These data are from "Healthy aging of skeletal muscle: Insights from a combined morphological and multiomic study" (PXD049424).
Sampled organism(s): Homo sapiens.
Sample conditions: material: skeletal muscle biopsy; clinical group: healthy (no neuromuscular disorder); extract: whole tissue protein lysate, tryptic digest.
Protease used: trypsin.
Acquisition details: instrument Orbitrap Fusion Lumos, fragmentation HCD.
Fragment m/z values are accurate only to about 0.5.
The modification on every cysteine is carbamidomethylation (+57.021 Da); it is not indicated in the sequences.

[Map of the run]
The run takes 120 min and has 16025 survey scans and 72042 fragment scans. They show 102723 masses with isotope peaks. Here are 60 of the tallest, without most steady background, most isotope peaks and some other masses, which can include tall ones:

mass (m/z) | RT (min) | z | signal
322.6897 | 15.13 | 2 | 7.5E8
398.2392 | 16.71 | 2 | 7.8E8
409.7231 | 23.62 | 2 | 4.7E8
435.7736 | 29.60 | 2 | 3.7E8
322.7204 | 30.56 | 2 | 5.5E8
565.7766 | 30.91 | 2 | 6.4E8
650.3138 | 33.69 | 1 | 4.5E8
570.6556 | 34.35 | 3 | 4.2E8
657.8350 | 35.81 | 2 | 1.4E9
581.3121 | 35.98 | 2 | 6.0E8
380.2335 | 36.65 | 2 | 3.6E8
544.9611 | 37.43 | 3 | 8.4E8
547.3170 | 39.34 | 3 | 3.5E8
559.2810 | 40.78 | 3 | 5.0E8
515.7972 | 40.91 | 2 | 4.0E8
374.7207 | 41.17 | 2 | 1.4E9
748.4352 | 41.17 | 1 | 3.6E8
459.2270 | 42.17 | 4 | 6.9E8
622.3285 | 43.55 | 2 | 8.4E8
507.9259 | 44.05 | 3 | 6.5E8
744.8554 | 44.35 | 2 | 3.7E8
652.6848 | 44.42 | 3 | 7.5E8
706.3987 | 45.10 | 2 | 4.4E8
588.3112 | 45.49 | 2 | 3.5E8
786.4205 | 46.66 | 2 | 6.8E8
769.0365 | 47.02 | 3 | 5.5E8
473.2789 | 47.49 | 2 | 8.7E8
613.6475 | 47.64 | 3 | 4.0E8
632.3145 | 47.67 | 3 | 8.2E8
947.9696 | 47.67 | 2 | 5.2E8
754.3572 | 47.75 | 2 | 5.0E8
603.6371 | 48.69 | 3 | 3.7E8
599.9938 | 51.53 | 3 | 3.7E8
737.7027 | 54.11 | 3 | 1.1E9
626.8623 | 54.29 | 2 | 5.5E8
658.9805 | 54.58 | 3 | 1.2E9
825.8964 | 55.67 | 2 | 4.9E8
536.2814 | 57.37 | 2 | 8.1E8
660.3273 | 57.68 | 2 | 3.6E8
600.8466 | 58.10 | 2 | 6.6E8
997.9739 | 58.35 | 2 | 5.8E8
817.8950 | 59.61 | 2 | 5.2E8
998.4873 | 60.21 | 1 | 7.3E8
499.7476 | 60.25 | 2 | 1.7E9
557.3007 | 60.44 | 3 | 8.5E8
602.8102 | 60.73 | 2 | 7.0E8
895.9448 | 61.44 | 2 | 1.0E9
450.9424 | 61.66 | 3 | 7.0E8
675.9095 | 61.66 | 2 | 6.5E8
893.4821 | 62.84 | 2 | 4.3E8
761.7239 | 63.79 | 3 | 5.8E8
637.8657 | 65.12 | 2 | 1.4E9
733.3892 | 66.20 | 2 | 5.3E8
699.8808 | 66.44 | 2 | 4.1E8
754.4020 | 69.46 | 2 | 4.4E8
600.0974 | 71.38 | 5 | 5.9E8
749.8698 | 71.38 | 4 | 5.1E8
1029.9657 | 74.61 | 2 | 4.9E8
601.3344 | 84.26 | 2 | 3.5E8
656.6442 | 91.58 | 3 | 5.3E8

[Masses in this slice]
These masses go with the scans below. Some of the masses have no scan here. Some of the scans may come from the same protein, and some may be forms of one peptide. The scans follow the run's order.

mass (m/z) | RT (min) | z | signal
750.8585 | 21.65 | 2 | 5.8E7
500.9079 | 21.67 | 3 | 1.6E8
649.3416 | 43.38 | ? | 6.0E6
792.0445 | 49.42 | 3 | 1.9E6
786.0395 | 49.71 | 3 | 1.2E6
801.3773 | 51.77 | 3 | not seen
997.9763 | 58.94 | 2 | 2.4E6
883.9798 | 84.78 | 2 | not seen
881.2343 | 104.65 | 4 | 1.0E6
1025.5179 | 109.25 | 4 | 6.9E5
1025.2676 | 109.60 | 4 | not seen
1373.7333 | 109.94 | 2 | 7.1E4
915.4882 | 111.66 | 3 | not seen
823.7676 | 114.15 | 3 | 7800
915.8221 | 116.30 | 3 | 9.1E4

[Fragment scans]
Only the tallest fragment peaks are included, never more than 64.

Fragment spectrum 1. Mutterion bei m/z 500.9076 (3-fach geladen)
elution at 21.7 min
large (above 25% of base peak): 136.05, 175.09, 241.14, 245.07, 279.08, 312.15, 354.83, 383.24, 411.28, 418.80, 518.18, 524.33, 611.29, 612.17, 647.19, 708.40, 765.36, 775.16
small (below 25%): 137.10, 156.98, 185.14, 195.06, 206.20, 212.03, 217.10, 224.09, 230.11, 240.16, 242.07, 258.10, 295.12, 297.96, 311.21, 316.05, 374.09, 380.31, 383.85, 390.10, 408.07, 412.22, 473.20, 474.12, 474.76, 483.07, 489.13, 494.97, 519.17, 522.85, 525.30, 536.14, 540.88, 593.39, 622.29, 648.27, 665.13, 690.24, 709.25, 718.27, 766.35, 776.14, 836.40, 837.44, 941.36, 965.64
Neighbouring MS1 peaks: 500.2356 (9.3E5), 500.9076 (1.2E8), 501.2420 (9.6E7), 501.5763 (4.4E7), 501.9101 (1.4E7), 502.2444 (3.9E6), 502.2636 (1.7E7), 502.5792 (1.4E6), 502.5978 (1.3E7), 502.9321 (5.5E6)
Fragment ions: 175.09 [y1+]; 312.15 [y2+]; 411.28 [y3+]; 206.20 [y3++]; 524.33 [y4+]; 611.29 [y5+]; 708.40 [y6+]; 354.83 [y6++]; 765.36 [y7+]; 383.24 [y7++]; 836.40 [y8+]; 418.80 [y8++]; 483.07 [y9++]; 540.88 [y10++]; 622.29 [y11++]; 258.10 [b2+]; 536.14 [b4+]; 665.13 [b5+]; 489.13 [b9++]; 295.12 [y2-NH3+]; 593.39 [y5-H2O+]; 240.16 [b2-H2O+]; 518.18 [b4-H2O+]; 647.19 [b5-H2O+]; 718.27 [b6-H2O+]; 230.11 [a2+]; 494.97 [p-H2O+++]; 136.05 [imm(Y)]; 412.22 [y3+ 13C]; 525.30 [y4+ 13C]; 612.17 [y5+ 13C]; 709.25 [y6+ 13C]; 766.35 [y7+ 13C]; 837.44 [y8+ 13C]
Sequence: QEYDEAGPSIVHR
Confidence: 99%
Protein: Actin, alpha skeletal muscle (ACTA1, P68133) (or a close relative)

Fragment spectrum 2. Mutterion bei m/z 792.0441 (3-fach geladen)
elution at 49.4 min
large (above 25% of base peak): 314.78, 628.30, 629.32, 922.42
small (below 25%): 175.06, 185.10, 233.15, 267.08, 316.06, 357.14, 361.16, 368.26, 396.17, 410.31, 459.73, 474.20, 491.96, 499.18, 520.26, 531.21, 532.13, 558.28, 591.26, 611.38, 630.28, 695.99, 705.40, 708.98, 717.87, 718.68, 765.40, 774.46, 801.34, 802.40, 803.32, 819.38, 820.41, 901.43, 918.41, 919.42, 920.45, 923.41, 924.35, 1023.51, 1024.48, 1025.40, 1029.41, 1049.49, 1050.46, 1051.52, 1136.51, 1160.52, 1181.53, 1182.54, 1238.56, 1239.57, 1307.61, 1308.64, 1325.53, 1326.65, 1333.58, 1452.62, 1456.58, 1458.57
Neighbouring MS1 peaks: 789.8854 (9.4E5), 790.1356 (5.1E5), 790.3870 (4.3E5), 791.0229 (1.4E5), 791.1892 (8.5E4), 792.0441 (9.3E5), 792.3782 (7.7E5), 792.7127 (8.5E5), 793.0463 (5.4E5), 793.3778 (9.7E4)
Fragment ions: 175.06 [y1+]; 361.16 [y3+]; 474.20 [y4+]; 531.21 [y5+]; 628.30 [y6+]; 314.78 [y6++]; 396.17 [y7++]; 922.42 [y8+]; 1023.51 [y9+]; 1181.53 [y11+]; 1238.56 [y12+]; 1325.53 [y13+]; 1456.58 [y14+]; 357.14 [b3+]; 520.26 [b4+]; 705.40 [b6+]; 819.38 [b7+]; 410.31 [b7++]; 918.41 [b8+]; 459.73 [b8++]; 1049.49 [b9+]; 1136.51 [b10+]; 1452.62 [b14+]; 1307.61 [y13-H2O+]; 801.34 [b7-H2O+]; 802.40 [b7-NH3+]; 901.43 [b8-NH3+]; 1333.58 [b13-H2O+]; 717.87 [b14-H2O++]; 532.13 [y5+ 13C]; 629.32 [y6+ 13C]; 820.41 [b7+ 13C]; 919.42 [b8+ 13C]; 923.41 [y8+ 13C]; 1024.48 [y9+ 13C]; 1050.46 [b9+ 13C]; 1182.54 [y11+ 13C]; 1239.57 [y12+ 13C]; 1308.64 [y13-H2O+ 13C]; 1326.65 [y13+ 13C]
Sequence: KDLYANNVMSGGTTMYPGIADR
Confidence: 99%
Protein: Actin, alpha skeletal muscle (ACTA1, P68133)

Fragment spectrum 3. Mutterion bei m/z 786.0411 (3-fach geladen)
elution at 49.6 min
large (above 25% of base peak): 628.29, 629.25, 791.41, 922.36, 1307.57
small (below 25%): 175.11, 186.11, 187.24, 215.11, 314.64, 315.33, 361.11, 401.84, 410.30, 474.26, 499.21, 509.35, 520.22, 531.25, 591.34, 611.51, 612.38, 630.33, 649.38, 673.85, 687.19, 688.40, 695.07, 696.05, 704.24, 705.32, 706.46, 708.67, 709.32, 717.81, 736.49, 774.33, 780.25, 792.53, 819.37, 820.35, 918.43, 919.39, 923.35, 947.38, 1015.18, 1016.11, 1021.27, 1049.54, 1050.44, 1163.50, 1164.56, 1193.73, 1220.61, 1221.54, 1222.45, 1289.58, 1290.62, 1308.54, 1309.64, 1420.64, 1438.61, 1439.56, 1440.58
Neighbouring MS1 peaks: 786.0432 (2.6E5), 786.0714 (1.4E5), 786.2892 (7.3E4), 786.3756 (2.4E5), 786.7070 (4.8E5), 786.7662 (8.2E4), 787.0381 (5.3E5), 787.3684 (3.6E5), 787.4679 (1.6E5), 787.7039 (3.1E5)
Fragment ions: 175.11 [y1+]; 361.11 [y3+]; 474.26 [y4+]; 531.25 [y5+]; 628.29 [y6+]; 314.64 [y6++]; 791.41 [y7+]; 922.36 [y8+]; 1163.50 [y11+]; 1220.61 [y12+]; 1307.57 [y13+]; 1438.61 [y14+]; 520.22 [b4+]; 591.34 [b5+]; 819.37 [b7+]; 410.30 [b7++]; 918.43 [b8+]; 1049.54 [b9+]; 1193.73 [b11+]; 717.81 [b14++]; 1289.58 [y13-H2O+]; 1420.64 [y14-H2O+]; 687.19 [b6-H2O+]; 709.32 [b14-NH3++ or b14-H2O++]; 780.25 [p-H2O+++]; 629.25 [y6+ 13C]; 792.53 [y7+ 13C]; 820.35 [b7+ 13C]; 919.39 [b8+ 13C]; 923.35 [y8+ 13C]; 1050.44 [b9+ 13C]; 1164.56 [y11+ 13C]; 1221.54 [y12+ 13C]; 1290.62 [y13-H2O+ 13C]; 1308.54 [y13+ 13C]; 1439.56 [y14+ 13C]
Sequence: KDLYANNVMSGGT(-h2o)TMYPGIADR
Confidence: 40%
Next best: KDLYANNVMSGGTT(-h2o)MYPGIADR, probability 40%; KDLYANNVMS(-h2o)GGTTMYPGIADR, probability 5%
These differ only in where the modification sits.
Protein: Actin, alpha skeletal muscle (ACTA1, P68133)

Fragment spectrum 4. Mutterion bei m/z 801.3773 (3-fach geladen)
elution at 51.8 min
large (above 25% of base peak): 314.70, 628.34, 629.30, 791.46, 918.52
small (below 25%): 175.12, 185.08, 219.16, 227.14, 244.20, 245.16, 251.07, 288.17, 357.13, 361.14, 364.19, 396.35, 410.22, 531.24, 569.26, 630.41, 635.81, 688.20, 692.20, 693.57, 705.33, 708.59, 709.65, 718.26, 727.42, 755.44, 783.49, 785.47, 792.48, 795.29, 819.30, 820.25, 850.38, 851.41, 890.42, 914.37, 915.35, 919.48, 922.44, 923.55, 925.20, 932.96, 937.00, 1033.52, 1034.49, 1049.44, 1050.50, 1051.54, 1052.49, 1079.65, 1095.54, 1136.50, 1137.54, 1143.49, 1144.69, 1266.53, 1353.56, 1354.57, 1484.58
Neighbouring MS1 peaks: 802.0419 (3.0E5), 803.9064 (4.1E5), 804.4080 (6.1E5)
Compared with scan 2, the neutral mass is about 28.00 Da heavier. Recurring here: that scan's b10+, y1+, y3+, y5+, y6+, y6++, y7++ and y8+. Shifted by that mass: that scan's y9+ to 1051.54, y12+ to 1266.53, y13+ to 1353.56, y14+ to 1484.58.
Fragment ions: 175.12 [y1+]; 361.14 [y3+]; 531.24 [y5+]; 628.34 [y6+]; 314.70 [y6++]; 791.46 [y7+]; 396.35 [y7++]; 922.44 [y8+]; 1051.54 [y9+]; 1266.53 [y12+]; 1353.56 [y13+]; 1484.58 [y14+]; 244.20 [b2+]; 357.13 [b3+]; 705.33 [b6+]; 819.30 [b7+]; 410.22 [b7++]; 918.52 [b8+]; 1049.44 [b9+]; 1136.50 [b10+]; 1033.52 [y9-H2O+]; 783.49 [y15-H2O++]; 227.14 [b2-NH3+]; 890.42 [a8+]; 629.30 [y6+ 13C]; 919.48 [b8+ 13C]; 923.55 [y8+ 13C]; 1050.50 [b9+ 13C]; 1052.49 [y9+ 13C]; 1354.57 [y13+ 13C]
Sequence: KDLYANNVMSGGTT(fo)MYPGIADR
Confidence: 90%
Protein: Actin, alpha skeletal muscle (ACTA1, P68133)

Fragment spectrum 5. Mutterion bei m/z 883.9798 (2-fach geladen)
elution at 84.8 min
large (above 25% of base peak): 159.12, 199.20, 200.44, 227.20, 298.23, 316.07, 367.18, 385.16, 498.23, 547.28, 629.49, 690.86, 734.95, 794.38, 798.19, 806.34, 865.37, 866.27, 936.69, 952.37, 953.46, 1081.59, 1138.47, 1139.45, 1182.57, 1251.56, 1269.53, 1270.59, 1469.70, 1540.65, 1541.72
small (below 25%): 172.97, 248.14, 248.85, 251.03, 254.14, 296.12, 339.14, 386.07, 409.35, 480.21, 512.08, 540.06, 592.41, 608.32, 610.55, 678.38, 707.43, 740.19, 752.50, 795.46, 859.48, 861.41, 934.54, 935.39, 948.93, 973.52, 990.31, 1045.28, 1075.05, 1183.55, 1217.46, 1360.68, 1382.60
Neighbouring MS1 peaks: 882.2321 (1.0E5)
Fragment ions: 248.14 [y2+]; 547.28 [y4+]; 678.38 [y5+]; 806.34 [y6+]; 934.54 [y7+]; 1081.59 [y8+]; 1182.57 [y9+]; 1269.53 [y10+]; 1382.60 [y11+]; 1469.70 [y12+]; 1540.65 [y13+]; 227.20 [b2+]; 298.23 [b3+]; 385.16 [b4+]; 498.23 [b5+]; 367.18 [b4-H2O+]; 480.21 [b5-H2O+]; 199.20 [a2+]; 159.12 [imm(W)]; 386.07 [b4+ 13C]; 1183.55 [y9+ 13C]; 1270.59 [y10+ 13C]; 1541.72 [y13+ 13C]
Sequence: ILASLSTFQQMWITK
Confidence: 99%
Protein: Actin, alpha skeletal muscle (ACTA1, P68133)

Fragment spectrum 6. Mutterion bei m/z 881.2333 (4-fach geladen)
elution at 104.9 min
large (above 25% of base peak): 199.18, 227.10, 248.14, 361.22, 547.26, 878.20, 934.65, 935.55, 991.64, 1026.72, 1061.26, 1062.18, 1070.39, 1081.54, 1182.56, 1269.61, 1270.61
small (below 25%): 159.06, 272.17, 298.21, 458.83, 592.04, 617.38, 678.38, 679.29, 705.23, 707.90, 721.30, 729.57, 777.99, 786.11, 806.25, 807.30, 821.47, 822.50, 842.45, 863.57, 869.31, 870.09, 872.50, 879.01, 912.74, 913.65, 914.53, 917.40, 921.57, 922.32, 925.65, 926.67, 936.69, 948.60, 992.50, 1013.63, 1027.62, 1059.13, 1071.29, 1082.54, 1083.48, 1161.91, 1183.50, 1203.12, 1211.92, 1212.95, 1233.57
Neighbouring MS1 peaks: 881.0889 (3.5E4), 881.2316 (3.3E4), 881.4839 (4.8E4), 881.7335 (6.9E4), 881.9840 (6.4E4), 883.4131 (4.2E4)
Fragment ions: 248.14 [y2+]; 361.22 [y3+]; 547.26 [y4+]; 678.38 [y5+]; 1081.54 [y8+]; 1182.56 [y9+]; 1269.61 [y10+]; 227.10 [b2+]; 298.21 [b3+]; 878.20 [b16++]; 934.65 [b17++]; 1026.72 [b19++]; 1070.39 [b20++]; 917.40 [y7-NH3+]; 925.65 [b17-H2O++]; 1061.26 [b20-H2O++]; 199.18 [a2+]; 159.06 [imm(W)]; 1082.54 [y8+ 13C]; 1183.50 [y9+ 13C]; 1270.61 [y10+ 13C]
Sequence: IIAPPERKYSVWIGGSILASLSTFQQMWITK with an M+1 precursor
Confidence: 75%
Next best: IIAPPERKYSVWIGGSILASLSTFQQ(deam)MWITK, probability 5%; another sequence or form, probability 20%
Protein: Actin, alpha skeletal muscle (ACTA1, P68133)

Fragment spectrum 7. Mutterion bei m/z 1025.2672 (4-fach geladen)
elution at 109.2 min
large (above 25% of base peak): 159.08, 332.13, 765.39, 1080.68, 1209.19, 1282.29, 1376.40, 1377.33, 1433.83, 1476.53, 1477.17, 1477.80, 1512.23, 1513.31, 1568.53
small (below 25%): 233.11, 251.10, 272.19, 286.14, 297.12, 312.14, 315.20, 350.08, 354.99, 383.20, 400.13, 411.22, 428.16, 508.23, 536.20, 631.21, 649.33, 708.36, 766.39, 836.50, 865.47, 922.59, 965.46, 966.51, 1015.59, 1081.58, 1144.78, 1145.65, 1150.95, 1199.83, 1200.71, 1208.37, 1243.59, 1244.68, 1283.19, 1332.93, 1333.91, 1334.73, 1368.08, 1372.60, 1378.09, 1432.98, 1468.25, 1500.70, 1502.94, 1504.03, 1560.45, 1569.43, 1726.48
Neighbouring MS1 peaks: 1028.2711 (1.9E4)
Relative to scan 1, the neutral mass is about 2597.34 Da heavier. The peaks in common include scan 1's y2+, y3+, y6+, y6++, y7+, y7++ and y8+.
Fragment ions: 312.14 [y2+]; 411.22 [y3+]; 708.36 [y6+]; 354.99 [y6++]; 765.39 [y7+]; 383.20 [y7++]; 836.50 [y8+]; 965.46 [y9+]; 1243.59 [y11+]; 1372.60 [y12+]; 1500.70 [y13+]; 865.47 [y15++]; 1144.78 [y19++]; 1208.37 [y20++]; 1282.29 [y21++]; 1332.93 [y22++]; 1376.40 [y23++]; 1432.98 [y24++]; 1476.53 [y25++]; 1512.23 [y26++]; 1568.53 [y27++]; 251.10 [b2+]; 350.08 [b3+]; 536.20 [b4+]; 649.33 [b5+]; 1502.94 [y26-H2O++]; 233.11 [b2-H2O+]; 332.13 [b3-H2O+]; 631.21 [b5-H2O+]; 508.23 [a4+]; 1080.68 [y18++ or y10+]; 159.08 [imm(W)]; 766.39 [y7+ 13C]; 966.51 [y9+ 13C]
Sequence: YSVWIGGSILASLSTFQQMWITKQEYDEAGPSIVHR
Confidence: 99%
Protein: Actin, alpha skeletal muscle (ACTA1, P68133)

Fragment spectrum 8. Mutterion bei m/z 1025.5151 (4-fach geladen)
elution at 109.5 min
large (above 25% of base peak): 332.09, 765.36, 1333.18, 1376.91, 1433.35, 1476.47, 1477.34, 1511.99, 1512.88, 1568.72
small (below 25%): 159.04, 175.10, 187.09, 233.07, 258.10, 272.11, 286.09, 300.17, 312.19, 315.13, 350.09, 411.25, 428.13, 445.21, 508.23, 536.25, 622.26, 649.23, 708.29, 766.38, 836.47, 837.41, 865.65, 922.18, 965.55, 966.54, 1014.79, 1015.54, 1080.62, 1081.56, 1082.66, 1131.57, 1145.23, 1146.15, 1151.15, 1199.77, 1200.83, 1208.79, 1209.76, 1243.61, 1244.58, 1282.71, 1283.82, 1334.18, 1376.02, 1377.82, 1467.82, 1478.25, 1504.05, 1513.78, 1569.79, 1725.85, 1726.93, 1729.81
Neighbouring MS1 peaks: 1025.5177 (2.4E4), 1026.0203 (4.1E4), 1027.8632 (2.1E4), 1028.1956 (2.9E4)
Against scan 7, the neutral mass is about 0.99 Da heavier. Shared peaks include scan 7's y15++, y19++, y21++, y22++, y24++, y25++, y26++ and y27++.
Fragment ions: 175.10 [y1+]; 312.19 [y2+]; 411.25 [y3+]; 708.29 [y6+]; 765.36 [y7+]; 836.47 [y8+]; 965.55 [y9+]; 1243.61 [y11+]; 622.26 [y11++]; 1729.81 [y15+]; 865.65 [y15++]; 922.18 [y16++]; 1145.23 [y19++]; 1282.71 [y21++]; 1333.18 [y22++]; 1376.91 [y23++]; 1433.35 [y24++]; 1476.47 [y25++]; 1511.99 [y26++]; 1568.72 [y27++]; 1725.85 [y31++]; 1151.15 [y31+++]; 350.09 [b3+]; 536.25 [b4+]; 649.23 [b5+]; 1467.82 [y25-H2O++]; 233.07 [b2-H2O+]; 332.09 [b3-H2O+]; 508.23 [a4+]; 1080.62 [y10+ or y18++]; 159.04 [imm(W)]; 766.38 [y7+ 13C]; 837.41 [y8+ 13C]; 966.54 [y9+ 13C]; 1244.58 [y11+ 13C]
Sequence: YSVWIGGSILASLSTFQQ(deam)MWITKQEYDEAGPSIVHR
Confidence: 55%
Next best: YSVWIGGSILASLSTFQQMWITKQ(deam)EYDEAGPSIVHR, probability 20%; YSVWIGGSILASLSTFQ(deam)QMWITKQEYDEAGPSIVHR, probability 10%
These differ only in where the modification sits.
Protein: Actin, alpha skeletal muscle (ACTA1, P68133)

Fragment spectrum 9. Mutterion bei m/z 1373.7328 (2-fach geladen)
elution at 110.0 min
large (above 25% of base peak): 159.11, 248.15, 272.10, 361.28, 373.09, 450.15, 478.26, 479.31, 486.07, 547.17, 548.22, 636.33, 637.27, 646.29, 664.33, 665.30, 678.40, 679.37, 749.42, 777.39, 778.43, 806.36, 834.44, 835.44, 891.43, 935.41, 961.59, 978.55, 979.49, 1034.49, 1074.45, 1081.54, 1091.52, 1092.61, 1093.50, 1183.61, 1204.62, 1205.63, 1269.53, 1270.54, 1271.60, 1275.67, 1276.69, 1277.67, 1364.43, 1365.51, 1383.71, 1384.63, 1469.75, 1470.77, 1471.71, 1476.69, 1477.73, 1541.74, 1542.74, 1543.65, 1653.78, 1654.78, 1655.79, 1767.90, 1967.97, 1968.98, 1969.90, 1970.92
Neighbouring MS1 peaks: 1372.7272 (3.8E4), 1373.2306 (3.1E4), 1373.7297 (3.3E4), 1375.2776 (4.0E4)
Fragment ions: 248.15 [y2+]; 361.28 [y3+]; 547.17 [y4+]; 678.40 [y5+]; 806.36 [y6+]; 935.41 [y7+]; 1183.61 [y9+]; 1270.54 [y10+]; 1383.71 [y11+]; 1470.77 [y12+]; 1541.74 [y13+]; 1654.78 [y14+]; 1767.90 [y15+]; 1968.98 [y18+]; 478.26 [b4+]; 664.33 [b5+]; 777.39 [b6+]; 834.44 [b7+]; 891.43 [b8+]; 978.55 [b9+]; 1091.52 [b10+]; 1204.62 [b11+]; 1275.67 [b12+]; 646.29 [b5-H2O+]; 636.33 [a5+]; 749.42 [a6+]; 1364.43 [p-H2O++]; 159.11 [imm(W)]; 1271.60 [y10+ 13C]; 1384.63 [y11+ 13C]; 1471.71 [y12+ 13C]; 1542.74 [y13+ 13C]; 1655.79 [y14+ 13C]; 1969.90 [y18+ 13C]
Sequence: KYSVWIGGSILASLSTFQ(deam)QMWITK with an M+1 precursor
Confidence: 60%
Next best: KYSVWIGGSILASLSTFQQMWITK with an M+2 precursor, probability 20%; KYSVWIGGSILASLSTFQQ(deam)MWITK with an M+1 precursor, probability 10%
The 1 Da shift has two readings: isotope or deamidation.
Protein: Actin, alpha skeletal muscle (ACTA1, P68133)

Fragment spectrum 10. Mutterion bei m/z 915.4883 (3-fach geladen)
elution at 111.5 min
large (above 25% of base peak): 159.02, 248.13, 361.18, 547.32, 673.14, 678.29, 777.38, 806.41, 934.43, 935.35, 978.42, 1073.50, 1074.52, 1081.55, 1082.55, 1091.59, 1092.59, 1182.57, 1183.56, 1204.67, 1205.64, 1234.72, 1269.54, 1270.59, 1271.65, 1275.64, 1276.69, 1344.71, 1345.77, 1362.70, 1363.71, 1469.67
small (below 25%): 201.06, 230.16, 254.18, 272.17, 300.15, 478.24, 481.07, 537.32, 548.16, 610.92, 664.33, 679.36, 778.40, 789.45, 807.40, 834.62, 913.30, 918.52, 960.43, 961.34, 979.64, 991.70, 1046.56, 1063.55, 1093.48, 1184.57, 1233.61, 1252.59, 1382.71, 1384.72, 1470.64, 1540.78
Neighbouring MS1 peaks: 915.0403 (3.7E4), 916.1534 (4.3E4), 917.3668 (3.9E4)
Compared with scan 5, this peptide measures about 977.50 Da heavier. Recurring here: scan 5's y6+, y7+, y8+, y9+, y10+, y11+, y12+ and y13+. Moved by the same mass: scan 5's b2+ to 1204.67 (b11+ here), b3+ to 1275.64 (b12+ here), b4+ to 1362.70 (b13+ here).
Fragment ions: 248.13 [y2+]; 361.18 [y3+]; 547.32 [y4+]; 678.29 [y5+]; 806.41 [y6+]; 934.43 [y7+]; 1081.55 [y8+]; 1182.57 [y9+]; 1269.54 [y10+]; 1382.71 [y11+]; 1469.67 [y12+]; 1540.78 [y13+]; 478.24 [b4+]; 664.33 [b5+]; 777.38 [b6+]; 978.42 [b9+]; 1091.59 [b10+]; 1204.67 [b11+]; 1275.64 [b12+]; 1362.70 [b13+]; 230.16 [y2-H2O+]; 789.45 [y6-NH3+]; 1252.59 [y10-NH3+]; 918.52 [y16-H2O++]; 960.43 [b9-H2O+]; 1073.50 [b10-H2O+]; 1344.71 [b13-H2O+]; 1063.55 [y8-H2O+ or a10+]; 159.02 [imm(W)]; 548.16 [y4+ 13C]; 679.36 [y5+ 13C]; 778.40 [b6+ 13C]; 807.40 [y6+ 13C]; 935.35 [y7+ 13C]; 1082.55 [y8+ 13C]; 1092.59 [b10+ 13C]; 1205.64 [b11+ 13C]; 1270.59 [y10+ 13C]; 1345.77 [b13-H2O+ 13C]; 1363.71 [b13+ 13C]; 1470.64 [y12+ 13C]
Sequence: KYSVWIGGSILASLSTFQQMWITK
Confidence: 99%
Protein: Actin, alpha skeletal muscle (ACTA1, P68133)

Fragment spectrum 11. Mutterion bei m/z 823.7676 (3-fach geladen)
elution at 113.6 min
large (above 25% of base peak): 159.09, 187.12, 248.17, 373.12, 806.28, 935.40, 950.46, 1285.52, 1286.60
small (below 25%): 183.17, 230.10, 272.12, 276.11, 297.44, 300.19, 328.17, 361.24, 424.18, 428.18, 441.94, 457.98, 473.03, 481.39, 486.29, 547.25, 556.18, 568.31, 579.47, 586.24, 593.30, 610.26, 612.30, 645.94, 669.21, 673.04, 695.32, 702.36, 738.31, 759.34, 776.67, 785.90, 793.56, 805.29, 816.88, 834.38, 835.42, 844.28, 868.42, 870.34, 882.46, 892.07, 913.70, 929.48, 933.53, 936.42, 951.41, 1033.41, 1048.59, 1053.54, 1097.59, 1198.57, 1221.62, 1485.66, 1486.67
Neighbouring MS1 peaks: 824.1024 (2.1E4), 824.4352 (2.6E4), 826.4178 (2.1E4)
Against scan 10, the neutral mass is about 275.16 Da lighter. Shared peaks include that scan's y2+, y3+ and y4+.
Fragment ions: 248.17 [y2+]; 361.24 [y3+]; 547.25 [y4+]; 950.46 [y7+]; 1097.59 [y8+]; 1198.57 [y9+]; 1285.52 [y10+]; 1485.66 [y12+]; 892.07 [y15++]; 935.40 [y16++]; 187.12 [b2+]; 373.12 [b3+]; 486.29 [b4+]; 593.30 [b12++]; 230.10 [y2-H2O+]; 1053.54 [b11-H2O+]; 159.09 [imm(W)]; 951.41 [y7+ 13C]; 1286.60 [y10+ 13C]; 1486.67 [y12+ 13C]
Sequence: SVWIGGSILASLSTFQQM(ox)WITK
Confidence: 99%
Protein: Actin, alpha skeletal muscle (ACTA1, P68133)

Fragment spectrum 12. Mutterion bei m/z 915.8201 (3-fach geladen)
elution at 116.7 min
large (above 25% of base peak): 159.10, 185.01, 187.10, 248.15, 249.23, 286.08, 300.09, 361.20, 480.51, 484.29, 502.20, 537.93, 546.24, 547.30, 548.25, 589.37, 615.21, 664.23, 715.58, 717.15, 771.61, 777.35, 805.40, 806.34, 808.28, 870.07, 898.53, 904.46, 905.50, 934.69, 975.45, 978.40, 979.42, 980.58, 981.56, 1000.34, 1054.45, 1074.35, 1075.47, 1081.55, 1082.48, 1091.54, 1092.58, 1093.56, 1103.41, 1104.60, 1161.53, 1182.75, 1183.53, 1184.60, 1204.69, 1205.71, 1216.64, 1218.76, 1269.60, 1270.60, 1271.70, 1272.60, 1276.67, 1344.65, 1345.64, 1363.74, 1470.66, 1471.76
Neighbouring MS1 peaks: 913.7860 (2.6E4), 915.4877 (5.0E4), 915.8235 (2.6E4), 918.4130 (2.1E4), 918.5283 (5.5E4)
Fragment ions: 248.15 [y2+]; 361.20 [y3+]; 547.30 [y4+]; 1081.55 [y8+]; 1269.60 [y10+]; 664.23 [b5+]; 777.35 [b6+]; 978.40 [b9+]; 1091.54 [b10+]; 546.24 [b10++]; 1204.69 [b11+]; 1183.53 [y21++ or b21-H2O++]; 159.10 [imm(W)]; 979.42 [b9+ 13C]; 1082.48 [y8+ 13C]; 1205.71 [b11+ 13C]; 1270.60 [y10+ 13C]
Sequence: KYSVWIGGSILASLSTFQQMWITK with an M+1 precursor
Confidence: 80%
Next best: another sequence or form, probability 20%
Protein: Actin, alpha skeletal muscle (ACTA1, P68133), if the peptide is right

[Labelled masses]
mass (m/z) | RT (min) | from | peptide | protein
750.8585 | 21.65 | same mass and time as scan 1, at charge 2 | QEYDEAGPSIVHR | ACTA1 (or a close relative)
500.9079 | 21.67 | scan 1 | QEYDEAGPSIVHR | ACTA1 (or a close relative)
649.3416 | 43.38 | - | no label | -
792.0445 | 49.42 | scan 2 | KDLYANNVMSGGTTMYPGIADR | ACTA1
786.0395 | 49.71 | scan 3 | KDLYANNVMSGGT(-h2o)TMYPGIADR (site uncertain) | ACTA1
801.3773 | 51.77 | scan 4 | KDLYANNVMSGGTT(fo)MYPGIADR | ACTA1
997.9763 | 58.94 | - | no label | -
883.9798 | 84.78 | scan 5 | ILASLSTFQQMWITK | ACTA1
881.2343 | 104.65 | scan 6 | IIAPPERKYSVWIGGSILASLSTFQQMWITK with an M+1 precursor (modification uncertain) | ACTA1
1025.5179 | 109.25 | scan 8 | YSVWIGGSILASLSTFQQ(deam)MWITKQEYDEAGPSIVHR (site uncertain) | ACTA1
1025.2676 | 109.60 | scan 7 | YSVWIGGSILASLSTFQQMWITKQEYDEAGPSIVHR | ACTA1
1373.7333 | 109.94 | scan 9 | KYSVWIGGSILASLSTFQ(deam)QMWITK with an M+1 precursor (uncertain) | ACTA1
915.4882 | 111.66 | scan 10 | KYSVWIGGSILASLSTFQQMWITK | ACTA1
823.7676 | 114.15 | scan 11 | SVWIGGSILASLSTFQQM(ox)WITK | ACTA1
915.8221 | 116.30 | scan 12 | KYSVWIGGSILASLSTFQQMWITK with an M+1 precursor (uncertain) | ACTA1, if the peptide is right

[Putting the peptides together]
- Scans 1, 2, 3, 4, 5, 6, 7, 8, 9, 10 and 11: 7 peptides of Actin, alpha skeletal muscle (ACTA1, P68133). These scans cover residues 293-314 and 331-374 of its 377 residues. 1 of the peptides could also come from a close relative. Scan 12 may belong here too.